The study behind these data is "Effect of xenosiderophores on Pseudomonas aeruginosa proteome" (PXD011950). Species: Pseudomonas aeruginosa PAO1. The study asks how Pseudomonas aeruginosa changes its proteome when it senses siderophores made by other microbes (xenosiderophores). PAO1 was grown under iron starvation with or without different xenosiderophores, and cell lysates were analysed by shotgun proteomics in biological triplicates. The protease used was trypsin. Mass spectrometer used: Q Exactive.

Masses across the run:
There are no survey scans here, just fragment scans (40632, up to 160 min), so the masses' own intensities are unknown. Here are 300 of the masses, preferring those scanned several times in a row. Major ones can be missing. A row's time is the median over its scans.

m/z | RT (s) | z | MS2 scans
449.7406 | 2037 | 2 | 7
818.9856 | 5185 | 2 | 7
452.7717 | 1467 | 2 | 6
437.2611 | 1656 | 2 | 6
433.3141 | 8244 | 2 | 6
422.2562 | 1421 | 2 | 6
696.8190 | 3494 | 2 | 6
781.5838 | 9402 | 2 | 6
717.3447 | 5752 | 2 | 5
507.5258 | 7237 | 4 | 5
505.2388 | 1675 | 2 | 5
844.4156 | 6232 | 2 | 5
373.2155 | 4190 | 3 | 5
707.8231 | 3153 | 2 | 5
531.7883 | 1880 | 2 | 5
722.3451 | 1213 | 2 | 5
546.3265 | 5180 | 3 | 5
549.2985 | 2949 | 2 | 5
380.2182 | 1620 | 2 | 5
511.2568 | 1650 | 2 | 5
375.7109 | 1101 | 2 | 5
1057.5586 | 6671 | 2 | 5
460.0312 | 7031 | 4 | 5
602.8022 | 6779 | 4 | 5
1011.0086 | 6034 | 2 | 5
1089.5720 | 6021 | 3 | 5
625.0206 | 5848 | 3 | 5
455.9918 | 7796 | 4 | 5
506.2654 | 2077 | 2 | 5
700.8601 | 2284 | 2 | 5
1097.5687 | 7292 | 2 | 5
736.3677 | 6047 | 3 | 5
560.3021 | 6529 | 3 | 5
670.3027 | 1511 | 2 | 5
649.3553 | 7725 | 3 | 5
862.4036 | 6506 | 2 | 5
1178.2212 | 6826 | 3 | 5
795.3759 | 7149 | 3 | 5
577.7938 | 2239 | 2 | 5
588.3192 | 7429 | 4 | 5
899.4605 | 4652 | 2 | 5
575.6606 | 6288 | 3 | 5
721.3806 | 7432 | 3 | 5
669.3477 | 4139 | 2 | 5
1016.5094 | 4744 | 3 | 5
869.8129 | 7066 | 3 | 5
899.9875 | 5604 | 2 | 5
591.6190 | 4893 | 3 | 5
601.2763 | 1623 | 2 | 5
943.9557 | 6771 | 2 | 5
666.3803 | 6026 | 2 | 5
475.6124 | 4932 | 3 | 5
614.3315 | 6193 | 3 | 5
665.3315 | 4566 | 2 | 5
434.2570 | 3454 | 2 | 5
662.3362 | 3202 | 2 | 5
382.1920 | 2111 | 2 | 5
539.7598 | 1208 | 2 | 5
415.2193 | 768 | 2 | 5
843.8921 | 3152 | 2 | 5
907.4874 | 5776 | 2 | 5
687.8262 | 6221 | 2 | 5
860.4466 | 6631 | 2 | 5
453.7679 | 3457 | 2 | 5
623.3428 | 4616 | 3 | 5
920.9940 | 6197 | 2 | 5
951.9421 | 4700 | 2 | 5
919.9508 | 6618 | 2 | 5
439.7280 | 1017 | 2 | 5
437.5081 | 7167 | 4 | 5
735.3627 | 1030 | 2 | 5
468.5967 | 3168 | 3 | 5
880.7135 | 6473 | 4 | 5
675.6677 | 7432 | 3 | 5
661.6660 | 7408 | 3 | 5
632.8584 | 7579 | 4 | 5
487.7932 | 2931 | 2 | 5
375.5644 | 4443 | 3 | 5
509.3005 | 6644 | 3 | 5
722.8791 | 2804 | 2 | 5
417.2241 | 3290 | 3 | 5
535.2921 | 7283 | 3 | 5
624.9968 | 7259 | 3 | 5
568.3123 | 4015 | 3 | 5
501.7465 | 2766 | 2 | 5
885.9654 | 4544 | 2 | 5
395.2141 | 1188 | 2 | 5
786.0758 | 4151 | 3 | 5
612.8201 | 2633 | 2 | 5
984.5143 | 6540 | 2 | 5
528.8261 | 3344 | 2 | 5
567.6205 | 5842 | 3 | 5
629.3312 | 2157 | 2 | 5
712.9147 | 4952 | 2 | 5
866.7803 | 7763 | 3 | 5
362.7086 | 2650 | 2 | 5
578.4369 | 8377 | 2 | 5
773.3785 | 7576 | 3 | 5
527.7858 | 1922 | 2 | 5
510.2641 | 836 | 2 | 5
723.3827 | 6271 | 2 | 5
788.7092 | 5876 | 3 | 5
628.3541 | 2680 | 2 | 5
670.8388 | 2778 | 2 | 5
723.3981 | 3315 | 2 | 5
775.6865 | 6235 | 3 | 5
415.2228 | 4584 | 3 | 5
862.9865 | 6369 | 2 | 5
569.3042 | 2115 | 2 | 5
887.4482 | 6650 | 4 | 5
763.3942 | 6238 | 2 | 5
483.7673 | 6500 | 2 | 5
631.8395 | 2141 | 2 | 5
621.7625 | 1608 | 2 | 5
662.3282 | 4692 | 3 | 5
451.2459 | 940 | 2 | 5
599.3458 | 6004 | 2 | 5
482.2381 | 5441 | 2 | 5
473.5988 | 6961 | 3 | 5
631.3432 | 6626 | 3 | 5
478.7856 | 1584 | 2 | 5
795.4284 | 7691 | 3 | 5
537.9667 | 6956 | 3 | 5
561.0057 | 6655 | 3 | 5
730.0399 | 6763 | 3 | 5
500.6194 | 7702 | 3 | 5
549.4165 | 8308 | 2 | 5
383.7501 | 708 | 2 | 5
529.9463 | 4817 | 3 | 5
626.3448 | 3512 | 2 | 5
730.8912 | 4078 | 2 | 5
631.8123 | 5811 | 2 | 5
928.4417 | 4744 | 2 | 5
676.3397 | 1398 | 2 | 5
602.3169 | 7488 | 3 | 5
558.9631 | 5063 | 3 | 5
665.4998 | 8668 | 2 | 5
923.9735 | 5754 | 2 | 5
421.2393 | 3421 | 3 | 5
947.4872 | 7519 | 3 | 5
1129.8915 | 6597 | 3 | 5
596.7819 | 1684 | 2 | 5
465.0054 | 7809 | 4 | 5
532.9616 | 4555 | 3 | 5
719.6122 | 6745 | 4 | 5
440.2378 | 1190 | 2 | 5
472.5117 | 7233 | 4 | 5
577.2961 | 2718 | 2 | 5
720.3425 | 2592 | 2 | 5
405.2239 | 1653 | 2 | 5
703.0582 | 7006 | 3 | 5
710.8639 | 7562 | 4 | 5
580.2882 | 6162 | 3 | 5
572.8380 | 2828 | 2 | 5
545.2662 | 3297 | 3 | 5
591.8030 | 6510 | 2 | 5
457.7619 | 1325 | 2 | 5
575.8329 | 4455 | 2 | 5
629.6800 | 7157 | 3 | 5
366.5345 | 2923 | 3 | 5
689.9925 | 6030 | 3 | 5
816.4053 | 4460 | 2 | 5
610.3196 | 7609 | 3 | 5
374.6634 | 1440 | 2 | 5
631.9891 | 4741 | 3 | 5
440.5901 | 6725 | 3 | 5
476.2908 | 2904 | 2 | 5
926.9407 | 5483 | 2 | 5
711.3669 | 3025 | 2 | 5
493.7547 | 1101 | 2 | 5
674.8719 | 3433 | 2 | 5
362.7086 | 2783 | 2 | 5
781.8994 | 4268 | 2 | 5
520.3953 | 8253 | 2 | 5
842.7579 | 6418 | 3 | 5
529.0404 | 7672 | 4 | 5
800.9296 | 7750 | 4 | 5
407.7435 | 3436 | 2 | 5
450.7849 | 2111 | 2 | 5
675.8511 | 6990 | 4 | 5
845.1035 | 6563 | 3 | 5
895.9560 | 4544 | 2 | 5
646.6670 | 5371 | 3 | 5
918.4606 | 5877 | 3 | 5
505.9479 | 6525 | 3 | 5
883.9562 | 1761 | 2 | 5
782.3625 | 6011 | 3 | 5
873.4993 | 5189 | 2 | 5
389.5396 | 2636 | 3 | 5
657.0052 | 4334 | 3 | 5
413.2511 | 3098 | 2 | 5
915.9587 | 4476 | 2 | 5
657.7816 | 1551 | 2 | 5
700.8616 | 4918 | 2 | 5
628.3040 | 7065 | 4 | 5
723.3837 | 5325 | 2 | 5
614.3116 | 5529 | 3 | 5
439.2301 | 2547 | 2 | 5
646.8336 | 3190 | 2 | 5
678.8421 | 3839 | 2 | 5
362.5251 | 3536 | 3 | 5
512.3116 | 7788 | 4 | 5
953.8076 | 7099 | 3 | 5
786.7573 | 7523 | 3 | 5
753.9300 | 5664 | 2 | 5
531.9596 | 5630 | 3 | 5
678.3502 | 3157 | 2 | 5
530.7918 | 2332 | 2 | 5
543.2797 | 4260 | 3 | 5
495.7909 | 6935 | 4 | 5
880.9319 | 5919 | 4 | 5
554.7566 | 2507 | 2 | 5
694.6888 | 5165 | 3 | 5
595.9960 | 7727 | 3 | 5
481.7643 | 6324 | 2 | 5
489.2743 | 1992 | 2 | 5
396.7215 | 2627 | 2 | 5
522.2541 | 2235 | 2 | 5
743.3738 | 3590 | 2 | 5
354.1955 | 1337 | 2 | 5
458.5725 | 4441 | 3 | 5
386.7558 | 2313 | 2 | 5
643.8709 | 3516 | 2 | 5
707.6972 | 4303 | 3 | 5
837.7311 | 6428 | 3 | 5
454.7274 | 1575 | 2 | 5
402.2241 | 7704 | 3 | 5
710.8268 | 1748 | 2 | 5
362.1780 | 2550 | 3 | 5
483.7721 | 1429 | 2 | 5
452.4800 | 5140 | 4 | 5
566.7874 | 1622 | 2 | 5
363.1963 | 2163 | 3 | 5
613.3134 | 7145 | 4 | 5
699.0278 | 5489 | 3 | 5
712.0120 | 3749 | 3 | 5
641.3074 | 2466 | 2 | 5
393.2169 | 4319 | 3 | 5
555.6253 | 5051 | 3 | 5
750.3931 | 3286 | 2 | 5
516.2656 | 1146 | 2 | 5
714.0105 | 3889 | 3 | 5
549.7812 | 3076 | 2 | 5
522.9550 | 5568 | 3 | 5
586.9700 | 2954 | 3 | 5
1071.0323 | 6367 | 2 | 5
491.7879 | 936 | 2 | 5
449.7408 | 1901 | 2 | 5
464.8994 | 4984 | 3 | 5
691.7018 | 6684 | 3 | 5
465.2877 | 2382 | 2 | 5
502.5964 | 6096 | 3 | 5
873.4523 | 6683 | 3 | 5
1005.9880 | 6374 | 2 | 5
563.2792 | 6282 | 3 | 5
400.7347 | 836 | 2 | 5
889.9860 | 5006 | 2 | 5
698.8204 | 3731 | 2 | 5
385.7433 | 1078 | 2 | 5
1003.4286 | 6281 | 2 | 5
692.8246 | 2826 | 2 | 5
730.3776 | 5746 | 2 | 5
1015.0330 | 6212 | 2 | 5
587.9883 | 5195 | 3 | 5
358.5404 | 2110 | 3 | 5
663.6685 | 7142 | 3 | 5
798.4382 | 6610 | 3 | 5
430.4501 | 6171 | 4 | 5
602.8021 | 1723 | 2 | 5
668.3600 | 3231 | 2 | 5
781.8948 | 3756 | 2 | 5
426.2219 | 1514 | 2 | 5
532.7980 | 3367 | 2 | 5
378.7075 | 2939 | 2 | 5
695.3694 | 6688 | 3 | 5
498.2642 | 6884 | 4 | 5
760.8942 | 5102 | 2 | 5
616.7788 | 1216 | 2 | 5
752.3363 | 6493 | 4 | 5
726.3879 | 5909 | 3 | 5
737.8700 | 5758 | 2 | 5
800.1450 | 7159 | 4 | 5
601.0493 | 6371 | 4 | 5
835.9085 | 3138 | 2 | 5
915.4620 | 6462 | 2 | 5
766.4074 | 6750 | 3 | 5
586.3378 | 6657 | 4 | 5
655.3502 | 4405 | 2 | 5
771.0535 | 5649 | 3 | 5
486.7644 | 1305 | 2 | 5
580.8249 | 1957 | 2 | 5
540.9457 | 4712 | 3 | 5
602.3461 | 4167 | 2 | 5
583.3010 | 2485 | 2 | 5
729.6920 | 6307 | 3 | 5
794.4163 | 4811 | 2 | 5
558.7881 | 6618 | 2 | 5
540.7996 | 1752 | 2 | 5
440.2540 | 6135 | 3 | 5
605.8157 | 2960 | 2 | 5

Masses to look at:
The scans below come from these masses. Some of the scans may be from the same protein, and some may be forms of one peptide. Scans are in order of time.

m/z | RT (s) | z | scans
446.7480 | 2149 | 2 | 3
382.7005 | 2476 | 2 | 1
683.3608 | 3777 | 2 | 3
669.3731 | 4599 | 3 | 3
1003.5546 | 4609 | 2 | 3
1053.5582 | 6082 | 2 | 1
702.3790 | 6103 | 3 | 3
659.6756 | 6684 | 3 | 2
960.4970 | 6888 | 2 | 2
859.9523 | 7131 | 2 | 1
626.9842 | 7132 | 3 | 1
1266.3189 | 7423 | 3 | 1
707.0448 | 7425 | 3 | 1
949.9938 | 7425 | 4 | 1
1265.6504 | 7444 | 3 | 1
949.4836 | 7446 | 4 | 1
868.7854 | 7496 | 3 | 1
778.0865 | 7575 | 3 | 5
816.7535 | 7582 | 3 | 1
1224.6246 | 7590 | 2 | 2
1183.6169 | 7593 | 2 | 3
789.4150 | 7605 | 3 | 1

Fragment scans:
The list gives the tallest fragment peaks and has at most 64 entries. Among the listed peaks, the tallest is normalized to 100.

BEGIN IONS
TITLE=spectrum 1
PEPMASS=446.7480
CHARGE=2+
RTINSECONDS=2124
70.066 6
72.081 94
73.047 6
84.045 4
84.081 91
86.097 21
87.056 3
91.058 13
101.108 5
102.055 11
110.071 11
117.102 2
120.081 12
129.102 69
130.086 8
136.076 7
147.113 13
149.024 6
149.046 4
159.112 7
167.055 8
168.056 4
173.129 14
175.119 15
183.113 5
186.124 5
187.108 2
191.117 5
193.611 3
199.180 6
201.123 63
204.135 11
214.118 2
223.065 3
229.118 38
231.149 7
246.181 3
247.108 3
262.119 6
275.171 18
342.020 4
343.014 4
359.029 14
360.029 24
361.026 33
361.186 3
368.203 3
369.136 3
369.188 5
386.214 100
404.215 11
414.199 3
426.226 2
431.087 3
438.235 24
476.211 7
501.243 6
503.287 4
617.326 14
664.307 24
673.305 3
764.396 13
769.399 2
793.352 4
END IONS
First choice: KFNVEAGK
Probability: 0.99
Annotated peaks:
imm(V)	72.08
imm(E-H2O)	84.05
imm(K-NH3)	84.08
imm(N)	87.06
a(1)	101.11
imm(E)	102.06
imm(F)	120.08
y(1)-H2O	129.10
y(1)-NH3	130.09
y(1)	147.11
y(2)-H2O	186.12
y(2)-NH3	187.11
y(2)	204.14
y(3)	275.17
int. FNV	361.19
y(4)	404.22
int. NVEA	414.20
parent-NH3++	438.24
y(5)	503.29
y(6)	617.33
y(7)	764.40
Further peaks fit a co-eluting peptide: VEYDPNR, charge 2, m/z 446.71; its peaks: y(1) 175.12, b(2) 229.12, y(3) 386.21, y(4) 501.24, y(5) 664.31, y(6) 793.35

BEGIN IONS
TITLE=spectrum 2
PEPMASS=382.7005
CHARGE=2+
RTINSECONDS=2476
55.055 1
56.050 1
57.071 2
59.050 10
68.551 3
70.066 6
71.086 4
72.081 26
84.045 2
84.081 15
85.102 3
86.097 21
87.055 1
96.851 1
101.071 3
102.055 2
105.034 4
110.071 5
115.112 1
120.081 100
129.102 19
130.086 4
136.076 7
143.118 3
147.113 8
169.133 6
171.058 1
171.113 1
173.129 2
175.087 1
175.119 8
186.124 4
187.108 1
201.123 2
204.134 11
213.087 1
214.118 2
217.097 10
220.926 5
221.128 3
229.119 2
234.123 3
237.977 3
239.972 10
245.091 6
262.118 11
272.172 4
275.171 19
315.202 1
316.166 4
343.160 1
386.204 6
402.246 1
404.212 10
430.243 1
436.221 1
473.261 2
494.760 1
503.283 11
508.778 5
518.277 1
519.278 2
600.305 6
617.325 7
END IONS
Compared with scan 1, the neutral mass is about 128.10 Da lighter. Recurring here: that scan's y(1), y(2), y(3), y(4), y(5) and y(6).
First choice: FNVEAGK
Probability: 0.99
Annotated peaks:
imm(V)	72.08
imm(E-H2O)	84.05
imm(K-NH3)	84.08
imm(N)	87.06
imm(E)	102.06
imm(F)	120.08
y(1)-H2O	129.10
y(1)-NH3	130.09
y(1)	147.11
y(2)-H2O	186.12
y(2)-NH3	187.11
int. VE-CO	201.12
y(2)	204.13
int. NV	214.12
int. VE	229.12
a(2)	234.12
b(2)-NH3	245.09
b(2)	262.12
y(3)	275.17
int. NVE	343.16
y(4)-H2O	386.20
y(4)	404.21
y(5)	503.28
y(6)	617.33

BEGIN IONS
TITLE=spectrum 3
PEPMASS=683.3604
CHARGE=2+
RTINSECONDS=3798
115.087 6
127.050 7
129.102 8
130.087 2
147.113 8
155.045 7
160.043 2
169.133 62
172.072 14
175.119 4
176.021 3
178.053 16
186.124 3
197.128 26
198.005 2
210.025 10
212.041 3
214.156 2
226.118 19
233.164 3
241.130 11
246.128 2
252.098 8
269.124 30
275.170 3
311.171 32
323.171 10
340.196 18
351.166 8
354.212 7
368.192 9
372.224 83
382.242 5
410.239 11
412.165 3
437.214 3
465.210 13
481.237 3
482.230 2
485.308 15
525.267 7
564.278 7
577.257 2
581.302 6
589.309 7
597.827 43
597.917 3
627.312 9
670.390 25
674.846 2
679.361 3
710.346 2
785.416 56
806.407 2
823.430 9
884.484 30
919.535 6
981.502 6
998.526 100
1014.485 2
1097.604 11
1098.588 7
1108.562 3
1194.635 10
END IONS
First choice: GNPVNVDGQLPQK
Probability: 0.99
Annotated peaks:
y(1)-H2O	129.10
y(1)-NH3	130.09
y(1)	147.11
b(2)-NH3	155.05
int. PV-CO	169.13
b(2)	172.07
int. PV	197.13
int. PQ	226.12
a(3)	241.13
b(3)-NH3	252.10
b(3)	269.12
y(2)	275.17
int. NPV	311.17
a(4)	340.20
b(4)-NH3	351.17
y(3)-H2O	354.21
b(4)	368.19
y(3)	372.22
int. PVNV	410.24
b(5)-NH3	465.21
b(5)	482.23
y(4)	485.31
int. PVNVD	525.27
b(6)-NH3	564.28
b(6)	581.30
y(11)-NH3++	589.31
y(11)++	597.83
y(6)	670.39
parent-NH3++	674.85
y(7)	785.42
y(8)	884.48
y(9)-NH3	981.50
y(9)	998.53
y(10)	1097.60
y(11)	1194.64

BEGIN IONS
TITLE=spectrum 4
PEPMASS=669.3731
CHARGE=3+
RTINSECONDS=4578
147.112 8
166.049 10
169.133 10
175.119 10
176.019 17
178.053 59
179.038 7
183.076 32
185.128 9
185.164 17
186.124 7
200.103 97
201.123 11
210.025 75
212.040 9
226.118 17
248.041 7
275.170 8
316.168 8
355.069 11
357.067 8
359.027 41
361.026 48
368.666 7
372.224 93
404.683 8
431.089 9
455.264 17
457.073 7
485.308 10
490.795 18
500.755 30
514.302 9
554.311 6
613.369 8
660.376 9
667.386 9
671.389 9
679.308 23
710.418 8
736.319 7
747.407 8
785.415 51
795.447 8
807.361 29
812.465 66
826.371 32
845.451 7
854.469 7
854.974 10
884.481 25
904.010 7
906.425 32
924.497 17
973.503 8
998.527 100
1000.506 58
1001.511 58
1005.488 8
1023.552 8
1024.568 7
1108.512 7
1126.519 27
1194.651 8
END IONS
Against scan 3, the neutral mass is about 640.39 Da heavier. Shared peaks include that scan's y(1), y(2), y(3), y(4), y(7), y(8), y(9) and y(11). Moved by the same mass: that scan's b(2) to 812.47 (b(8) here).
First choice: AQVTLKGNPVNVDGQLPQK
Probability: 0.99
Annotated peaks:
y(1)	147.11
b(2)-NH3	183.08
b(2)	200.10
y(2)	275.17
y(3)	372.22
b(9)++	455.26
y(4)	485.31
y(5)	613.37
y(14)++	747.41
y(7)	785.42
b(8)-NH3	795.45
b(8)	812.47
y(16)++	854.47
y(16)++ 13C	854.97
y(8)	884.48
y(17)++	904.01
y(9)	998.53
y(11)	1194.65

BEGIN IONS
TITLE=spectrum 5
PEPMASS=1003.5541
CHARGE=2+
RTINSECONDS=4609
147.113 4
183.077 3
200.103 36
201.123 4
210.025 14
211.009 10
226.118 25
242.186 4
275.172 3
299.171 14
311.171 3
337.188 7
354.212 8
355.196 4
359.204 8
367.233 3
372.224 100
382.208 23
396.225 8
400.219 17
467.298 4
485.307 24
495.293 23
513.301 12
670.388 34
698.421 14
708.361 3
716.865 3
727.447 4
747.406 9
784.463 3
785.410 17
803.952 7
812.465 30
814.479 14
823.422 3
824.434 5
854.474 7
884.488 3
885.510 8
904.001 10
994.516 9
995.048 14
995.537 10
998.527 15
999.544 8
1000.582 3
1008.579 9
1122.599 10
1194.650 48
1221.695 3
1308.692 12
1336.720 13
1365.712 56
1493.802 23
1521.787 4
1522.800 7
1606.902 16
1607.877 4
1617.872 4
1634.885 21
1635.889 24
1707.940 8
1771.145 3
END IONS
Same neutral mass as scan 4, in a different charge state. Recurring here: that scan's y(4), y(7), y(8), y(9), y(11), y(14)++, y(16)++ and y(17)++.
First choice: AQVTLKGNPVNVDGQLPQK
Probability: 0.99
Annotated peaks:
y(1)	147.11
b(2)-NH3	183.08
b(2)	200.10
int. VT	201.12
int. PQ	226.12
int. LK	242.19
y(2)	275.17
b(3)	299.17
int. NPV	311.17
y(3)-H2O	354.21
y(3)-NH3	355.20
y(3)	372.22
b(4)-H2O	382.21
int. GQLP	396.23
b(4)	400.22
y(4)-H2O	467.30
y(4)	485.31
b(5)-H2O	495.29
b(5)	513.30
y(6)	670.39
b(7)	698.42
y(14)++	747.41
a(8)	784.46
y(7)	785.41
y(15)++	803.95
b(8)	812.47
y(16)++	854.47
y(8)	884.49
y(17)++	904.00
parent-NH3++	995.05
y(9)	998.53
b(10)	1008.58
y(11)	1194.65
b(12)	1221.70
y(12)	1308.69
b(13)	1336.72
y(13)	1365.71
y(14)	1493.80
y(15)	1606.90
b(16)-NH3	1617.87
b(16)	1634.89
b(16) 13C	1635.89
y(16)	1707.94

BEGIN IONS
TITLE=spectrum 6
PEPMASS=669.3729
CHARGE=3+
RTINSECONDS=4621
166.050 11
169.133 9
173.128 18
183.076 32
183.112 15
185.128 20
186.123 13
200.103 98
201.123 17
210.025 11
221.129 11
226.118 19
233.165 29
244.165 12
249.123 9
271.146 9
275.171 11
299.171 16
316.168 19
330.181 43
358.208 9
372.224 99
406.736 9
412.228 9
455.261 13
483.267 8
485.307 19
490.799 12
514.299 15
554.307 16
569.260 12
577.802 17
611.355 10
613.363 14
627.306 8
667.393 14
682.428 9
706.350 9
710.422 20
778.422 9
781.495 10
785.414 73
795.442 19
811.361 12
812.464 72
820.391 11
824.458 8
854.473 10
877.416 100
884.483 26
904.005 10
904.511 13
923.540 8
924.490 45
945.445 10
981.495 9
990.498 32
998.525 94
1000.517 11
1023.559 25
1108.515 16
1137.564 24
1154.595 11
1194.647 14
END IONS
The same precursor as scan 4. Recurring here: scan 4's y(4), y(5), y(7), y(8), y(9), y(11), y(16)++ and y(17)++.
First choice: AQVTLKGNPVNVDGQLPQK
Probability: 0.99
Annotated peaks:
int. VT-CO	173.13
b(2)-NH3	183.08
int. VT-H2O	183.11
int. KG	186.12
b(2)	200.10
int. VT	201.12
int. PQ	226.12
y(2)	275.17
b(3)	299.17
y(3)	372.22
b(8)++	406.74
b(9)++	455.26
y(4)	485.31
b(12)++	611.36
y(5)	613.36
y(7)	785.41
b(8)-NH3	795.44
b(8)	812.46
y(16)++	854.47
y(8)	884.48
y(17)++	904.01
y(17)++ 13C	904.51
y(9)-NH3	981.50
y(9)	998.53
y(11)	1194.65
Further peaks fit a co-eluting peptide: LAMVEQLAAHGAK, charge 2, m/z 669.86; its peaks: b(2) 185.13, b(3) 316.17, y(4) 412.23, y(5) 483.27, y(6) 554.31, y(7) 667.39, y(9) 924.49, y(10) 1023.56, y(11) 1154.60

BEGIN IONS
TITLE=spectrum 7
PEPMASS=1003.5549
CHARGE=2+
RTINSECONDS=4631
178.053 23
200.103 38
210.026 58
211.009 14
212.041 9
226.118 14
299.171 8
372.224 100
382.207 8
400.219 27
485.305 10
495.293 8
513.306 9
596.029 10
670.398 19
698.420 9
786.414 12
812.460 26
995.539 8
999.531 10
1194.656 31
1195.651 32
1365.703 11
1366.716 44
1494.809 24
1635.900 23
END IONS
Same precursor as scan 5 and at about the same time. Shared peaks include scan 5's b(5), b(7), b(8), y(3), y(4), y(6), y(11) and y(13).
First choice: AQVTLKGNPVNVDGQLPQK
Probability: 0.99
Annotated peaks:
b(2)	200.10
int. PQ	226.12
b(3)	299.17
y(3)	372.22
b(4)-H2O	382.21
b(4)	400.22
y(4)	485.31
b(5)-H2O	495.29
b(5)	513.31
y(6)	670.40
b(7)	698.42
b(8)	812.46
y(11)	1194.66
y(11) 13C	1195.65
y(13)	1365.70

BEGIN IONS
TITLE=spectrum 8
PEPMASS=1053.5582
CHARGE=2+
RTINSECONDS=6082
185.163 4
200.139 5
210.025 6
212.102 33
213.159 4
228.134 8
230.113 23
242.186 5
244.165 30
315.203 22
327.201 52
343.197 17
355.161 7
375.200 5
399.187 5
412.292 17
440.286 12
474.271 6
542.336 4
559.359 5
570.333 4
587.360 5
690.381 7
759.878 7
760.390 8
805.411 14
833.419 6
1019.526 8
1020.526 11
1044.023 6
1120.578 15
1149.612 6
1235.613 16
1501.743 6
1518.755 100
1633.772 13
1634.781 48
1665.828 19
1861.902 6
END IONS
First choice: VLNIFPSVDTPTC[+57.0215]ATSVRK with an M+1 precursor
Probability: 0.90
Annotated peaks:
a(2)	185.16
int. LN-CO	200.14
b(2)	213.16
int. LN	228.13
b(3)	327.20
int. NIF	375.20
int. PSVD	399.19
a(4)	412.29
b(4)	440.29
a(5)	559.36
b(5)-NH3	570.33
b(5)	587.36
y(14)++	759.88
y(15)++	833.42
y(9)	1019.53
y(9) 13C	1020.53
y(10)	1120.58
y(11)	1235.61
y(14)-NH3	1501.74
y(14)	1518.76
y(15)	1665.83

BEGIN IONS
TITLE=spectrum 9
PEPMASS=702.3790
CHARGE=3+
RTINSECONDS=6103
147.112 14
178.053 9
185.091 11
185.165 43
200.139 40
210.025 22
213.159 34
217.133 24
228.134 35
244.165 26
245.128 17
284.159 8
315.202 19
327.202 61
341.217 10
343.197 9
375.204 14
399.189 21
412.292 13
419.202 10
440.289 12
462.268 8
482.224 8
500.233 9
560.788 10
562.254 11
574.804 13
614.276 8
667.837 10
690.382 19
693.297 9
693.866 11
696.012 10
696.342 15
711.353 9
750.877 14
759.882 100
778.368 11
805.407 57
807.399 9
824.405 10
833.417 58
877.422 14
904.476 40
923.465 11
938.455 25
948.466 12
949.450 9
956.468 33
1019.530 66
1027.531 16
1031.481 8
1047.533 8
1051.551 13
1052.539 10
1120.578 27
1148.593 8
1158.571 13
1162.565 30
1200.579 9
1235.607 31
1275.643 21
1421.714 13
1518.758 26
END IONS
First choice: VLNIFPSVDTPTC[+57.0215]ATSVRK
Probability: 0.90
Annotated peaks:
y(1)	147.11
int. PS	185.09
a(2)	185.17
int. LN-CO	200.14
b(2)	213.16
int. FP-CO	217.13
int. LN	228.13
int. FP	245.13
int. PSV	284.16
b(3)	327.20
int. LNI	341.22
int. NIF	375.20
int. PSVD	399.19
a(4)	412.29
b(4)	440.29
int. PSVDT	500.23
y(10)++	560.79
y(12)++	667.84
y(13)++	711.35
y(14)-H2O++	750.88
y(14)++	759.88
y(15)-H2O++	824.41
y(15)++	833.42
y(8)-H2O	904.48
y(9)	1019.53
y(10)	1120.58
y(11)	1235.61
y(13)	1421.71
y(14)	1518.76

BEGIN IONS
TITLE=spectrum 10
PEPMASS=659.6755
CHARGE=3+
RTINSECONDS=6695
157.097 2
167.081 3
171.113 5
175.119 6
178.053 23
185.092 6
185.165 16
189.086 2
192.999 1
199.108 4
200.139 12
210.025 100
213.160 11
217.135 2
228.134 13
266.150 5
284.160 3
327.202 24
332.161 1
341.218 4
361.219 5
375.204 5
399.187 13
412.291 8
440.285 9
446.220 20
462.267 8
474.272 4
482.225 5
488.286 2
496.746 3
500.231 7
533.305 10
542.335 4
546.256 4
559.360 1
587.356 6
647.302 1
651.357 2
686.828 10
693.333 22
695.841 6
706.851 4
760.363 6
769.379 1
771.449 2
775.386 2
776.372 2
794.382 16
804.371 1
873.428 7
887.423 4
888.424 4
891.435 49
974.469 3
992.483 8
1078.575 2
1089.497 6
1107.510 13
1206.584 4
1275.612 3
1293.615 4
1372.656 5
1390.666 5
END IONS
Relative to scan 9, this peptide measures about 128.11 Da lighter. The peaks in common include scan 9's b(2), b(3) and b(4). Moved by the same mass, divided by the ion's charge: that scan's y(9) to 891.44 (y(8) here), y(10) to 992.48 (y(9) here), y(11) to 1107.51 (y(10) here), y(13) to 1293.62 (y(12) here), y(13)++ to 647.30 (y(12)++ here).
First choice: VLNIFPSVDTPTC[+57.0215]ATSVR
Probability: 0.99
Annotated peaks:
int. PS-CO	157.10
int. PS-H2O	167.08
int. TP-CO	171.11
y(1)	175.12
int. PS	185.09
a(2)	185.17
int. TS	189.09
int. TP	199.11
int. LN-CO	200.14
b(2)	213.16
int. LN	228.13
int. PSV-H2O	266.15
int. PSV	284.16
b(3)	327.20
int. FPS	332.16
int. LNI	341.22
y(3)	361.22
int. NIF	375.20
int. PSVD	399.19
a(4)	412.29
b(4)	440.29
y(8)++	446.22
y(4)	462.27
int. LNIF	488.29
y(9)++	496.75
y(5)	533.31
a(5)	559.36
b(5)	587.36
y(12)++	647.30
y(13)-H2O++	686.83
y(6)	693.33
y(13)++	695.84
y(14)-H2O++	760.36
y(14)++	769.38
b(7)	771.45
y(7)-H2O	776.37
y(7)	794.38
y(8)-H2O	873.43
y(8)	891.44
y(9)-H2O	974.47
y(9)	992.48
y(10)-H2O	1089.50
y(10)	1107.51
y(11)	1206.58
y(12)-H2O	1275.61
y(12)	1293.62
y(13)-H2O	1372.66
y(13)	1390.67

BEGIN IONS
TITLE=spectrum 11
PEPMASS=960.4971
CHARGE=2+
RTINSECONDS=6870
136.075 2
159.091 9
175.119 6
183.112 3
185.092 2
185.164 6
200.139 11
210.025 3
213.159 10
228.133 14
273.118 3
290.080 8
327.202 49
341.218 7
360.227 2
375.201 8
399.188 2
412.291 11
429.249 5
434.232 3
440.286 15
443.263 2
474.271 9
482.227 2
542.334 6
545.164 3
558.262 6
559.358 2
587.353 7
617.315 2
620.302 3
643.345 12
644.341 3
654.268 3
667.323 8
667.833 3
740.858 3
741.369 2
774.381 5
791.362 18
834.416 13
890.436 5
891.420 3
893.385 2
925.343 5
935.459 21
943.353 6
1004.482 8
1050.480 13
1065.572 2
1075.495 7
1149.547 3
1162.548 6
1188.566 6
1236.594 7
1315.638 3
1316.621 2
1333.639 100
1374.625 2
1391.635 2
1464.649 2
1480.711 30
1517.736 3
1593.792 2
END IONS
Relative to scan 10, this peptide measures about 57.03 Da lighter. The peaks in common include that scan's b(2), b(3), b(4), b(5) and y(1). Moved by the same mass: that scan's y(8) to 834.42, y(9) to 935.46, y(10) to 1050.48, y(11) to 1149.55, y(12) to 1236.59.
First choice: VLNIFPSVDTPTCATSVR
Probability: 0.99
Annotated peaks:
y(1)	175.12
int. PS	185.09
a(2)	185.16
int. LN-CO	200.14
b(2)	213.16
int. LN	228.13
b(3)	327.20
int. LNI	341.22
int. NIF	375.20
int. PSVD	399.19
a(4)	412.29
b(4)	440.29
a(5)	559.36
b(5)	587.35
y(13)++	667.32
y(14)++	740.86
y(8)	834.42
y(9)	935.46
y(10)	1050.48
y(11)	1149.55
y(12)	1236.59
y(13)-H2O	1315.64
y(13)-NH3	1316.62
y(13)	1333.64
y(14)	1480.71
y(15)	1593.79

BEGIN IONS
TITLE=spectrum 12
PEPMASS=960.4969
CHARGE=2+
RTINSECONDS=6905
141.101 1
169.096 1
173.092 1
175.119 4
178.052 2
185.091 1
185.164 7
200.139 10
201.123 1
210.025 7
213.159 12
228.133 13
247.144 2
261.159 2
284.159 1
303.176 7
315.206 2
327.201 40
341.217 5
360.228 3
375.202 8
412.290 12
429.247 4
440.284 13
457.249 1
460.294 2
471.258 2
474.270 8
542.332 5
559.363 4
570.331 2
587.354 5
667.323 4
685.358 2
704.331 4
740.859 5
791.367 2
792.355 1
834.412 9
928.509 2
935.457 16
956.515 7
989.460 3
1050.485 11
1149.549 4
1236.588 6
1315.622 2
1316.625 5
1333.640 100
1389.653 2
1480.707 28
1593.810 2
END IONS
The same precursor as scan 11. Shared peaks include that scan's y(9), y(10), y(11), y(12), y(13), y(13)++, y(14) and y(14)++.
First choice: VLNIFPSVDTPTCATSVR
Probability: 0.99
Annotated peaks:
int. AT	173.09
y(1)	175.12
int. PS	185.09
a(2)	185.16
int. LN-CO	200.14
b(2)	213.16
int. LN	228.13
int. IF	261.16
int. PSV	284.16
b(3)	327.20
int. LNI	341.22
int. NIF	375.20
a(4)	412.29
b(4)	440.28
a(5)	559.36
b(5)-NH3	570.33
b(5)	587.35
y(13)++	667.32
y(14)++	740.86
y(8)	834.41
y(9)	935.46
y(10)	1050.49
y(11)	1149.55
y(12)	1236.59
y(13)-H2O	1315.62
y(13)-NH3	1316.63
y(13)	1333.64
y(14)	1480.71

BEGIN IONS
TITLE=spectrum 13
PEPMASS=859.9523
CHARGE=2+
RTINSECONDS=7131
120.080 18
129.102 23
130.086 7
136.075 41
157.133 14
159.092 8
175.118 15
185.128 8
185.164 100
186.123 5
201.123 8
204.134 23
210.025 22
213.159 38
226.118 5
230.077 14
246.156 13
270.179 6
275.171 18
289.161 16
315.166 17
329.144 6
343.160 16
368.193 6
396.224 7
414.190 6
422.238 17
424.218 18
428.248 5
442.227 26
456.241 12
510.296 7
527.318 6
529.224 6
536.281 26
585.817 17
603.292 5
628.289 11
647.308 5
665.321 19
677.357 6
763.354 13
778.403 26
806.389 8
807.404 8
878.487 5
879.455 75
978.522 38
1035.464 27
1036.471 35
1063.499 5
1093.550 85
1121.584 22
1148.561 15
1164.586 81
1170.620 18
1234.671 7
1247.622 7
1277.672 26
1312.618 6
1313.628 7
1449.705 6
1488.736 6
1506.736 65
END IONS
First choice: LVGGDLADVTLENFAGK
Probability: 0.99
Annotated peaks:
imm(F)	120.08
y(1)-H2O	129.10
y(1)-NH3	130.09
int. LA-CO	157.13
int. LA	185.13
a(2)	185.16
y(2)-H2O	186.12
int. VT	201.12
y(2)	204.13
b(2)	213.16
int. GGD	230.08
b(3)	270.18
y(3)	275.17
int. VGGD	329.14
int. GGDL	343.16
y(4)	422.24
b(5)-H2O	424.22
b(5)	442.23
y(5)	536.28
y(6)-H2O	647.31
y(6)	665.32
y(7)	778.40
y(8)	879.46
y(9)	978.52
y(10)	1093.55
y(11)	1164.59
y(12)	1277.67
y(14)	1449.71
y(15)-H2O	1488.74
y(15)	1506.74

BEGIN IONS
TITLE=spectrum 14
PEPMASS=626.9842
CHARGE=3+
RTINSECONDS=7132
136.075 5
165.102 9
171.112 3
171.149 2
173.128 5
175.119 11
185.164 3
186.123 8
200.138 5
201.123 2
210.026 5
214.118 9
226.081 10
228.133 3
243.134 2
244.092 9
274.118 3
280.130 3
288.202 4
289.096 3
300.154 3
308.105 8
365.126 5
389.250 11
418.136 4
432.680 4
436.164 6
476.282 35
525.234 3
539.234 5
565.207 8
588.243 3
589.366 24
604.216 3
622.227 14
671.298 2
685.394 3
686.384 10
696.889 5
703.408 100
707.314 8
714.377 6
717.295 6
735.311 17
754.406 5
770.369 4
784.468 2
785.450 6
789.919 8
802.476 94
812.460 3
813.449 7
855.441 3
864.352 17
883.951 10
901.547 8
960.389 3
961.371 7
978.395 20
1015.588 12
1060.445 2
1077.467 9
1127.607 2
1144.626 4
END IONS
First choice: FC[+57.0215]GAEGLENVVNLSTLR
Probability: 0.99
Annotated peaks:
int. GL	171.11
int. LS-CO	173.13
y(1)	175.12
y(3)-H2O++	186.12
int. NL-CO	200.14
int. LS	201.12
int. NV	214.12
int. EN-H2O	226.08
int. NL	228.13
int. LE	243.13
int. EN	244.09
y(2)	288.20
int. C[+57.0215]GA	289.10
int. EGL	300.15
b(2)	308.11
b(3)	365.13
y(3)	389.25
int. C[+57.0215]GAE	418.14
b(4)	436.16
y(4)	476.28
b(5)	565.21
y(5)	589.37
b(6)-H2O	604.22
b(6)	622.23
y(6)-H2O	685.39
y(6)-NH3	686.38
y(6)	703.41
a(7)	707.31
b(7)-H2O	717.30
b(7)	735.31
y(7)-H2O	784.47
y(7)-NH3	785.45
y(7)	802.48
b(8)	864.35
y(8)	901.55
b(9)-H2O	960.39
b(9)-NH3	961.37
b(9)	978.40
y(9)	1015.59
b(10)-NH3	1060.45
b(10)	1077.47
y(10)-NH3	1127.61
y(10)	1144.63

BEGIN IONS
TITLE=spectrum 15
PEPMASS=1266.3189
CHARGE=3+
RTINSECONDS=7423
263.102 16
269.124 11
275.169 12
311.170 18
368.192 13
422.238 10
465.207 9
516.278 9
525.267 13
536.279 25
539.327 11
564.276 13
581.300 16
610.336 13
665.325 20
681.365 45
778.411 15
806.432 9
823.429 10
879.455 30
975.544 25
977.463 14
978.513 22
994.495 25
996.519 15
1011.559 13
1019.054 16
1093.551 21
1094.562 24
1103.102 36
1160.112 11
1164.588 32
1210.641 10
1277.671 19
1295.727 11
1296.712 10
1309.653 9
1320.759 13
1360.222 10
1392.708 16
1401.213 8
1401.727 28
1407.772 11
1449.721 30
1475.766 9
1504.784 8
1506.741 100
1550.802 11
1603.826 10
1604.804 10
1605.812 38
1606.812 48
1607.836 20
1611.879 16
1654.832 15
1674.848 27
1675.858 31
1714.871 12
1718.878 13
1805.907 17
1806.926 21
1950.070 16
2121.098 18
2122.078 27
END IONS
First choice: GNPVNVDGQLPQKGAQAPAFSLVGGDLADVTLENFAGK with an M+2 precursor
Probability: 0.80
Runners-up: GNPVNVDGQLPQKGAQ[+0.9840]APAFSLVGGDLADVTLENFAGK with an M+1 precursor - 0.15
A deamidated peptide is hard to tell from a heavier isotope of the unmodified one.
Annotated peaks for the leading candidate:
b(3)	269.12
y(3)	275.17
int. NPV	311.17
b(4)	368.19
y(4)	422.24
b(5)-NH3	465.21
int. PAFSL	516.28
int. PVNVD	525.27
y(5)	536.28
b(6)-NH3	564.28
b(6)	581.30
y(6)	665.33
y(7)	778.41
y(8)	879.46
b(10)-NH3	977.46
y(9)	978.51
b(10)	994.50
y(10)	1093.55
y(10) 13C	1094.56
y(11)	1164.59
y(12)	1277.67
y(13)	1392.71
y(28)++	1401.21
y(14)	1449.72
b(15)	1475.77
y(15)	1506.74
b(16)	1603.83
y(16)	1605.81
y(16) 13C	1606.81
y(32)++	1607.84
b(17)	1674.85
b(17) 13C	1675.86
y(17)	1718.88
y(18)	1805.91
y(21)	2121.10

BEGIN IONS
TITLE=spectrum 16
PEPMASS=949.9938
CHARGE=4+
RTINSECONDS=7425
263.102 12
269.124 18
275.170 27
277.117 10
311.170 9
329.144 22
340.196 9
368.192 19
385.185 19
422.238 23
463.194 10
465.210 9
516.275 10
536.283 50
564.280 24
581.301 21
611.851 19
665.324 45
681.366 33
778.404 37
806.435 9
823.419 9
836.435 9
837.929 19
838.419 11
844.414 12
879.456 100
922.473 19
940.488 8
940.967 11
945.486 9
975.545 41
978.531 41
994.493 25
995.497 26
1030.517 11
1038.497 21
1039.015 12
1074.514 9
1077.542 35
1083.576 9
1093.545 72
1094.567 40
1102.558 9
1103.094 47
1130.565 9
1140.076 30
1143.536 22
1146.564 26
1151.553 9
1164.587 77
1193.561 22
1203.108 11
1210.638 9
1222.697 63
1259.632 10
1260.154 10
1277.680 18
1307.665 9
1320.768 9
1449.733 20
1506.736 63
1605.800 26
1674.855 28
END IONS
First choice: GNPVNVDGQLPQKGAQAPAFSLVGGDLADVTLENFAGK with an M+2 precursor
Probability: 0.99
Annotated peaks:
b(3)	269.12
y(3)	275.17
int. NPV	311.17
int. NVD	329.14
a(4)	340.20
b(4)	368.19
y(4)	422.24
b(5)-NH3	465.21
y(5)	536.28
b(6)-NH3	564.28
b(6)	581.30
y(6)	665.32
y(7)	778.40
b(17)++	837.93
y(8)	879.46
y(9)	978.53
b(10)	994.49
b(20)++	995.50
b(21)-NH3++	1030.52
b(21)++	1039.02
b(11)-NH3	1074.51
y(10)	1093.55
y(11)-H2O	1146.56
y(11)	1164.59
b(26)++	1259.63
y(12)	1277.68
b(27)-NH3++	1307.67
y(14)	1449.73
y(15)	1506.74
y(16)	1605.80
b(17)	1674.86

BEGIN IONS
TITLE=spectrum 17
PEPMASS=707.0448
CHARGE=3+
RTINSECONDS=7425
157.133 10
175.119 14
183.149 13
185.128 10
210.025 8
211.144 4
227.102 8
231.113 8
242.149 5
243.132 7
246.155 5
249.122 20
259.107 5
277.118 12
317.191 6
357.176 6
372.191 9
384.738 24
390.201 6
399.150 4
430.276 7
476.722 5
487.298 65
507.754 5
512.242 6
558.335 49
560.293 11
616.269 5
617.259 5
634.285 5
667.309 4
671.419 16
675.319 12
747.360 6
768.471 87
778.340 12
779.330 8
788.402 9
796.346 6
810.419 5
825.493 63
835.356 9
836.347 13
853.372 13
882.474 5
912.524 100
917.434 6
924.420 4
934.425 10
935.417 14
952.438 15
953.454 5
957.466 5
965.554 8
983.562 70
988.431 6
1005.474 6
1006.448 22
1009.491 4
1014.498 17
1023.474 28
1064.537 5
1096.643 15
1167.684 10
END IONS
First choice: EFLENYGVAIASGPLAGLAAR
Probability: 0.99
Annotated peaks:
int. AI-CO	157.13
y(1)	175.12
int. PL-CO	183.15
int. AI	185.13
int. PL	211.14
int. LAG	242.15
int. LE	243.13
y(2)	246.16
a(2)	249.12
b(2)-H2O	259.11
b(2)	277.12
y(3)	317.19
int. LEN	357.18
b(3)-H2O	372.19
y(8)++	384.74
b(3)	390.20
y(4)	430.28
y(5)	487.30
y(6)	558.34
y(7)	671.42
y(8)	768.47
b(6)-H2O	778.34
b(6)-NH3	779.33
b(6)	796.35
y(9)	825.49
b(7)-H2O	835.36
b(7)-NH3	836.35
b(7)	853.37
y(10)	912.52
b(8)-H2O	934.43
b(8)-NH3	935.42
b(8)	952.44
y(11)-H2O	965.55
y(11)	983.56
b(9)-H2O	1005.47
b(9)-NH3	1006.45
b(9)	1023.47
y(12)	1096.64
y(13)	1167.68

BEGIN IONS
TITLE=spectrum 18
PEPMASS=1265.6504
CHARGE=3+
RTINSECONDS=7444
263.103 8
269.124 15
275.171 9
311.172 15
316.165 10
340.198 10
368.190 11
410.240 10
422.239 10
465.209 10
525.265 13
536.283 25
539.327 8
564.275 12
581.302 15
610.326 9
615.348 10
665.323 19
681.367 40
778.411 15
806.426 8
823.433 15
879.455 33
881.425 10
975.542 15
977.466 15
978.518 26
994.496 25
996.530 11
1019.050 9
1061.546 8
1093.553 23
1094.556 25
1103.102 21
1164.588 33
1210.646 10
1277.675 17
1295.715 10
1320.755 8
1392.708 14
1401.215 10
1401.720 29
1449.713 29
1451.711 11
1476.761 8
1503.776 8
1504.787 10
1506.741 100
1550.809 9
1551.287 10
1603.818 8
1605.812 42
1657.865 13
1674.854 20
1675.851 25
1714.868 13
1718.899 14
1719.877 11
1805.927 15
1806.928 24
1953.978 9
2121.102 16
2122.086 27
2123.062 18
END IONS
Relative to scan 13, this peptide measures about 2076.04 Da heavier. The peaks in common include that scan's y(7), y(8), y(9), y(10), y(11), y(12), y(14) and y(15).
First choice: GNPVNVDGQLPQKGAQAPAFSLVGGDLADVTLENFAGK
Probability: 0.99
Annotated peaks:
b(3)	269.12
y(3)	275.17
int. NPV	311.17
int. PAF	316.17
a(4)	340.20
b(4)	368.19
int. PVNV	410.24
y(4)	422.24
b(5)-NH3	465.21
int. PVNVD	525.27
y(5)	536.28
b(6)-NH3	564.28
b(6)	581.30
int. PQKGAQ	610.33
int. PAFSLV	615.35
y(6)	665.32
y(7)	778.41
y(8)	879.46
b(10)-NH3	977.47
y(9)	978.52
b(10)	994.50
y(10)	1093.55
y(10) 13C	1094.56
y(11)	1164.59
y(12)	1277.68
y(13)	1392.71
y(28)++	1401.22
y(28)++ 13C	1401.72
y(14)	1449.71
y(15)	1506.74
b(16)	1603.82
y(16)	1605.81
b(17)	1674.85
b(17) 13C	1675.85
y(17)	1718.90
y(18)	1805.93
y(18) 13C	1806.93
y(21)	2121.10

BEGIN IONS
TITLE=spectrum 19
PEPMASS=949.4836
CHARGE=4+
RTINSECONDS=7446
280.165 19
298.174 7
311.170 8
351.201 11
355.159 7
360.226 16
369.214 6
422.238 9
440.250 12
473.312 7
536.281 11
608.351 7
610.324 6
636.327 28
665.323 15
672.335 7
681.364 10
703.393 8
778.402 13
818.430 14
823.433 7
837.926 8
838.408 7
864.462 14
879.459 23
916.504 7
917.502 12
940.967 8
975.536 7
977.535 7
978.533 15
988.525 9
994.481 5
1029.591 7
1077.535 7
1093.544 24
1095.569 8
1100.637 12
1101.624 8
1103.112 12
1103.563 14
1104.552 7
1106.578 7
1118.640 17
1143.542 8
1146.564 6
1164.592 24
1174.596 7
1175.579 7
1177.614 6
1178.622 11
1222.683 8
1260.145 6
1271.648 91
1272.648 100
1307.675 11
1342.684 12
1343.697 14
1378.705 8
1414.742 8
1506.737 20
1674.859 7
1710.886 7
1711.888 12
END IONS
Same neutral mass as scan 18, at another charge and at about the same time. Shared peaks include scan 18's y(5), y(6), y(7), y(8), y(9), y(10), y(11) and y(15).
First choice: GNPVNVDGQLPQKGAQAPAFSLVGGDLADVTLENFAGK
Probability: 0.90
Annotated peaks:
int. NPV	311.17
y(4)	422.24
y(5)	536.28
int. PQKGAQ	610.32
y(6)	665.32
y(7)	778.40
b(17)++	837.93
y(8)	879.46
y(9)	978.53
b(10)	994.48
y(10)	1093.54
b(22)++	1095.57
y(11)-H2O	1146.56
y(11)	1164.59
b(27)-NH3++	1307.68
b(28)-H2O++	1342.68
y(27)-H2O++	1343.70
y(15)	1506.74
b(17)	1674.86

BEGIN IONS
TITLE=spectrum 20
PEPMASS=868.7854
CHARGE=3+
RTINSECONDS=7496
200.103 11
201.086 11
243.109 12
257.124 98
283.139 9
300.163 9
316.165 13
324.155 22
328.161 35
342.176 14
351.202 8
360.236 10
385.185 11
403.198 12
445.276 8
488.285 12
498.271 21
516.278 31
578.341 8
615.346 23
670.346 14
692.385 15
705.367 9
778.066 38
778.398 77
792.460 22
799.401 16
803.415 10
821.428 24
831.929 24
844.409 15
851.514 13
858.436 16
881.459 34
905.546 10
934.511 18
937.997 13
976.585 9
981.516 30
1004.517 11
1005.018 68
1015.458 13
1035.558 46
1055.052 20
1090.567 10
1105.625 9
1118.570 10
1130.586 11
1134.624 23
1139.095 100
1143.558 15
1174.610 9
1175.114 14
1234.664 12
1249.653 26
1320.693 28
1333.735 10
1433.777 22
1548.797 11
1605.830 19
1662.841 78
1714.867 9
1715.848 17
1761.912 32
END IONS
First choice: GAQAPAFSLVGGDLADVTLENFAGKR
Probability: 0.99
Annotated peaks:
int. AQ	200.10
b(3)	257.12
int. PAF	316.17
b(4)	328.16
y(3)	360.24
int. PAFS	403.20
int. PAFSL	516.28
y(5)	578.34
int. PAFSLV	615.35
y(6)	692.39
y(15)++	803.42
y(7)	821.43
y(16)++	831.93
y(17)++	881.46
y(8)	934.51
y(18)++	938.00
y(19)++	981.52
y(9)	1035.56
y(20)++	1055.05
y(21)++	1090.57
y(22)-NH3++	1130.59
y(10)	1134.62
y(22)++	1139.10
y(23)++	1174.61
y(23)++ 13C	1175.11
y(11)	1249.65
y(12)	1320.69
y(13)	1433.78
y(14)	1548.80
y(15)	1605.83
y(16)	1662.84
y(17)	1761.91

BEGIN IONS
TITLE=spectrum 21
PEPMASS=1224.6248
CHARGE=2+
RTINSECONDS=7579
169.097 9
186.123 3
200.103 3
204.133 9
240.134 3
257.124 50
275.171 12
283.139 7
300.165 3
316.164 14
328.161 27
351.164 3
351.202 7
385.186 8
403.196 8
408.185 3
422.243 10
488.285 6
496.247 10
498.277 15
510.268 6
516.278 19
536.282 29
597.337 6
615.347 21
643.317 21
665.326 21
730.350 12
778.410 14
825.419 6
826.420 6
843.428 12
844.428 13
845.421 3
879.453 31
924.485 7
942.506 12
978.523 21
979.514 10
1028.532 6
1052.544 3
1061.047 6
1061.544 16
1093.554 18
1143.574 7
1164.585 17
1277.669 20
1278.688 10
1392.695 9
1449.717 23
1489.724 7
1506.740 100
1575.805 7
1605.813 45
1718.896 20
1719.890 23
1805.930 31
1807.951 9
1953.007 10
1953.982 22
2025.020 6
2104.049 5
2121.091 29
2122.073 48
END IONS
Relative to scan 20, the neutral mass is about 156.10 Da lighter. Shared peaks include scan 20's b(3) and b(4). Moved by the same mass: that scan's y(3) to 204.13 (y(2) here), y(5) to 422.24 (y(4) here), y(6) to 536.28 (y(5) here), y(7) to 665.33 (y(6) here), y(8) to 778.41 (y(7) here).
First choice: GAQAPAFSLVGGDLADVTLENFAGK
Probability: 0.99
Annotated peaks:
int. AP	169.10
y(2)-H2O	186.12
int. AQ	200.10
y(2)	204.13
int. APA	240.13
b(3)	257.12
y(3)	275.17
a(4)	300.17
int. PAF	316.16
b(4)	328.16
int. PAFS	403.20
b(5)-NH3	408.19
y(4)	422.24
b(6)	496.25
int. PAFSL	516.28
y(5)	536.28
int. PAFSLV	615.35
b(7)	643.32
y(6)	665.33
b(8)	730.35
y(7)	778.41
b(9)-H2O	825.42
b(9)-NH3	826.42
b(9)	843.43
y(8)	879.45
b(10)-H2O	924.49
b(10)	942.51
y(9)	978.52
y(21)-NH3++	1052.54
y(21)++	1061.05
y(10)	1093.55
y(11)	1164.59
y(12)	1277.67
y(13)	1392.70
y(14)	1449.72
y(15)-NH3	1489.72
y(15)	1506.74
y(16)	1605.81
y(17)	1718.90
y(17) 13C	1719.89
y(18)	1805.93
y(19)	1953.01
y(21)-NH3	2104.05
y(21)	2121.09

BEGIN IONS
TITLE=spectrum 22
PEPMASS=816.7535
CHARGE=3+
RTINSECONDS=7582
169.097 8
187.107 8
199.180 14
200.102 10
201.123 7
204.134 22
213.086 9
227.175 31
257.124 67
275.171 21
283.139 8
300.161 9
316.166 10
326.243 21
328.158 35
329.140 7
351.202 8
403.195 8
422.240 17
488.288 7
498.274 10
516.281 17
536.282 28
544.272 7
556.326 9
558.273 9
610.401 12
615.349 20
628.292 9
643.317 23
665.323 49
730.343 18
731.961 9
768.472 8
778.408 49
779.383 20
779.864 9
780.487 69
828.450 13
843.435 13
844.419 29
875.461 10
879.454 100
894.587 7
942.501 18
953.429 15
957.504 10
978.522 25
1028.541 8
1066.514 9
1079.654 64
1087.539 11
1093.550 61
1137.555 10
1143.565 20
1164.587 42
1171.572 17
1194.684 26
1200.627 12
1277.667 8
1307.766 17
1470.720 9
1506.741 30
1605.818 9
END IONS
Same neutral mass as scan 21, in a different charge state and at about the same time. Recurring here: that scan's y(7), y(8), y(9), y(10), y(11), y(12), y(15) and y(16).
First choice: GAQAPAFSLVGGDLADVTLENFAGK
Probability: 0.99
Annotated peaks:
int. AP	169.10
y(2)-NH3	187.11
int. AQ	200.10
int. SL	201.12
y(2)	204.13
b(3)	257.12
y(3)	275.17
int. PAF	316.17
b(4)	328.16
int. PAFS	403.20
y(4)	422.24
int. PAFSL	516.28
y(5)	536.28
int. PAFSLV	615.35
b(7)	643.32
y(6)	665.32
b(8)	730.34
y(7)	778.41
b(9)	843.44
y(8)	879.45
b(10)	942.50
y(9)	978.52
y(10)	1093.55
y(11)	1164.59
b(13)	1171.57
y(12)	1277.67
b(16)	1470.72
y(15)	1506.74
y(16)	1605.82
Further peaks fit a co-eluting peptide: SEFVKGGGIPDLIAIYQDASGNAK, charge 3, m/z 817.43; its peaks: b(9) 875.46, y(9) 953.43, y(10) 1066.51, b(11) 1087.54, y(11) 1137.56, b(12) 1200.63

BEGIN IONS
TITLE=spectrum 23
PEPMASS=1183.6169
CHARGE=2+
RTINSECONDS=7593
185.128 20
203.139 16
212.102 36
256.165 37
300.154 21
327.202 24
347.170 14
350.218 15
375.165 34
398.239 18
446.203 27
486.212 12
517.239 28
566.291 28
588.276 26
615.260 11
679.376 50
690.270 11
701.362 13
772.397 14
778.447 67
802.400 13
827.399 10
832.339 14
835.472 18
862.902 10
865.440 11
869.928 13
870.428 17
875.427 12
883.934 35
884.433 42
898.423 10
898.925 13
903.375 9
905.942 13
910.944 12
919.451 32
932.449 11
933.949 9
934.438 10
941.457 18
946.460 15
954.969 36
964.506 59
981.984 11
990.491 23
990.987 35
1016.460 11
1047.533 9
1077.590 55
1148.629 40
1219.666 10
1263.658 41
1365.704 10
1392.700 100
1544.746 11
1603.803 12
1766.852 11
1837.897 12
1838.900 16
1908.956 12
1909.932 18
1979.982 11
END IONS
First choice: VLHSELVGEIADEPNYAAALAAL
Probability: 0.99
Annotated peaks:
y(2)-H2O	185.13
y(2)	203.14
int. PN	212.10
y(3)-H2O	256.17
int. GEI	300.15
int. AAAL	327.20
b(3)	350.22
int. PNY	375.17
int. PNYA	446.20
int. PNYAA	517.24
b(5)	566.29
int. PNYAAA	588.28
b(6)	679.38
b(7)	778.45
b(15)++	802.40
b(8)	835.47
b(16)-NH3++	875.43
b(16)++	883.93
b(16)++ 13C	884.43
b(17)-NH3++	910.94
b(17)++	919.45
b(18)-NH3++	946.46
b(18)++	954.97
b(9)	964.51
b(19)-NH3++	981.98
b(19)++	990.49
b(19)++ 13C	990.99
b(10)	1077.59
b(11)	1148.63
b(12)	1263.66
b(13)	1392.70
b(15)	1603.80
b(16)	1766.85
b(17)	1837.90
b(17) 13C	1838.90
b(18)	1908.96
b(19)	1979.98

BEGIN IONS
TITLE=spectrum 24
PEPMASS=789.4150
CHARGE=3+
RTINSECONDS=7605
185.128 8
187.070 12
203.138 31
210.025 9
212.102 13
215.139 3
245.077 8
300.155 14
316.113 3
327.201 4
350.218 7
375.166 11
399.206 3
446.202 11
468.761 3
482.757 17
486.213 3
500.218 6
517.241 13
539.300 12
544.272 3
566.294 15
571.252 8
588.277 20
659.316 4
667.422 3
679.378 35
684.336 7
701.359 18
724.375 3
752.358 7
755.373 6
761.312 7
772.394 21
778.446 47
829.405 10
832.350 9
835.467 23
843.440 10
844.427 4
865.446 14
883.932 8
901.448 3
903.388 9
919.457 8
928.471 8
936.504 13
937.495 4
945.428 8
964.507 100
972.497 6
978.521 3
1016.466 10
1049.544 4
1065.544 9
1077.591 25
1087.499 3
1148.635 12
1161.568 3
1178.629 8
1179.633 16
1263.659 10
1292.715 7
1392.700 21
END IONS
The same neutral mass as scan 23, in a different charge state and at about the same time. Shared peaks include scan 23's b(9), b(10), b(11), b(12), b(13), b(16)++, b(17)++ and y(2).
First choice: VLHSELVGEIADEPNYAAALAAL
Probability: 0.99
Annotated peaks:
y(2)-H2O	185.13
int. GE	187.07
y(2)	203.14
int. PN	212.10
int. DE	245.08
int. GEI	300.16
int. ADE	316.11
int. AAAL	327.20
b(3)	350.22
int. PNY	375.17
int. PNYA	446.20
b(9)++	482.76
int. PNYAA	517.24
b(10)++	539.30
b(5)	566.29
int. PNYAAA	588.28
b(6)	679.38
b(7)	778.45
b(8)	835.47
b(16)++	883.93
b(17)++	919.46
b(9)	964.51
b(10)	1077.59
b(11)	1148.64
b(12)	1263.66
b(13)	1392.70

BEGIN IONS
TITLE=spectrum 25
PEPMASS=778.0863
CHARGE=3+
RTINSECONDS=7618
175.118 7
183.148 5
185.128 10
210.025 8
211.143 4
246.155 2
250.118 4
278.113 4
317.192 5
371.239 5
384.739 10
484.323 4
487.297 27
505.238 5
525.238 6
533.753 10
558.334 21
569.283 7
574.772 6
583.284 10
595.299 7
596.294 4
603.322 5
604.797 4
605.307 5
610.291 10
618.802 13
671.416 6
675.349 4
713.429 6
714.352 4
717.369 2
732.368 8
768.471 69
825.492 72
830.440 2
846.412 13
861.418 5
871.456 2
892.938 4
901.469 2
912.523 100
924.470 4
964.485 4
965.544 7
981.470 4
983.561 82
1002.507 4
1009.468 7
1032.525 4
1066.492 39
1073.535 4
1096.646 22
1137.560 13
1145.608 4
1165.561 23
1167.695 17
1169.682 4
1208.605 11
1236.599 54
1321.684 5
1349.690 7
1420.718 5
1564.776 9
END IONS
Relative to scan 17, this peptide measures about 213.12 Da heavier. Recurring here: scan 17's y(6), y(7), y(8), y(8)++, y(9), y(10), y(11) and y(12). Moved by the same mass: that scan's b(3) to 603.32 (b(5) here), b(6) to 1009.47 (b(8) here), b(7) to 1066.49 (b(9) here), b(8) to 1165.56 (b(10) here), b(9) to 1236.60 (b(11) here).
First choice: GREFLENYGVAIASGPLAGLAAR
Probability: 0.99
Annotated peaks:
y(1)	175.12
int. PL-CO	183.15
int. AI	185.13
int. PL	211.14
y(2)	246.16
int. NY-CO	250.12
int. NY	278.11
y(3)	317.19
y(8)++	384.74
y(5)	487.30
b(8)++	505.24
b(9)-NH3++	525.24
b(9)++	533.75
y(6)	558.33
b(10)-NH3++	574.77
b(10)++	583.28
b(5)	603.32
b(11)-NH3++	610.29
b(11)++	618.80
y(7)	671.42
b(12)++	675.35
b(6)-H2O	714.35
b(6)	732.37
y(8)	768.47
y(9)	825.49
b(7)	846.41
y(10)	912.52
y(11)-H2O	965.54
a(8)	981.47
y(11)	983.56
b(8)	1009.47
b(9)	1066.49
y(12)	1096.65
a(10)	1137.56
b(10)	1165.56
a(11)	1208.61
b(11)	1236.60
a(12)	1321.68
b(12)	1349.69
b(13)	1420.72
b(15)	1564.78

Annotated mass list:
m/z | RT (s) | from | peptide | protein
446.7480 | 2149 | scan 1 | KFNVEAGK | tpx
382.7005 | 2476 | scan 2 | FNVEAGK | tpx
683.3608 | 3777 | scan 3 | GNPVNVDGQLPQK | tpx
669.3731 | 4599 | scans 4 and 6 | AQVTLKGNPVNVDGQLPQK | tpx
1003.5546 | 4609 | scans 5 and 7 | AQVTLKGNPVNVDGQLPQK | tpx
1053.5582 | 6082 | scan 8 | VLNIFPSVDTPTC[+57.0215]ATSVRK with an M+1 precursor | tpx
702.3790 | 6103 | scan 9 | VLNIFPSVDTPTC[+57.0215]ATSVRK | tpx
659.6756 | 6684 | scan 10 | VLNIFPSVDTPTC[+57.0215]ATSVR | tpx
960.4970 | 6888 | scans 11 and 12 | VLNIFPSVDTPTCATSVR | tpx
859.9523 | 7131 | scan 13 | LVGGDLADVTLENFAGK | tpx
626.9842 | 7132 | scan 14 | FC[+57.0215]GAEGLENVVNLSTLR | tpx
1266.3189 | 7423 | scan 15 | GNPVNVDGQLPQKGAQAPAFSLVGGDLADVTLENFAGK with an M+2 precursor (uncertain) | tpx
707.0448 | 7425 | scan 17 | EFLENYGVAIASGPLAGLAAR | tpx
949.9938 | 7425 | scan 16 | GNPVNVDGQLPQKGAQAPAFSLVGGDLADVTLENFAGK with an M+2 precursor | tpx
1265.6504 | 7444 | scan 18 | GNPVNVDGQLPQKGAQAPAFSLVGGDLADVTLENFAGK | tpx
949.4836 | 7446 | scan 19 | GNPVNVDGQLPQKGAQAPAFSLVGGDLADVTLENFAGK | tpx
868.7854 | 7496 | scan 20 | GAQAPAFSLVGGDLADVTLENFAGKR | tpx
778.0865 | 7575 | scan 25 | GREFLENYGVAIASGPLAGLAAR | tpx
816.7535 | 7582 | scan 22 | GAQAPAFSLVGGDLADVTLENFAGK | tpx
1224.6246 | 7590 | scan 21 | GAQAPAFSLVGGDLADVTLENFAGK | tpx
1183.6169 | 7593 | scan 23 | VLHSELVGEIADEPNYAAALAAL | tpx
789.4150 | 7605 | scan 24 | VLHSELVGEIADEPNYAAALAAL | tpx

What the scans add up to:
- Scans 1, 2, 3, 4, 5, 6, 7, 8, 9, 10, 11, 12, 13, 14, 15, 16, 17, 18, 19, 20, 21, 22, 23, 24 and 25: 14 peptides of Thiol peroxidase (tpx, P57668). These scans cover residues 2-46, 48-73, 93-132 and 143-165 of its 165 residues.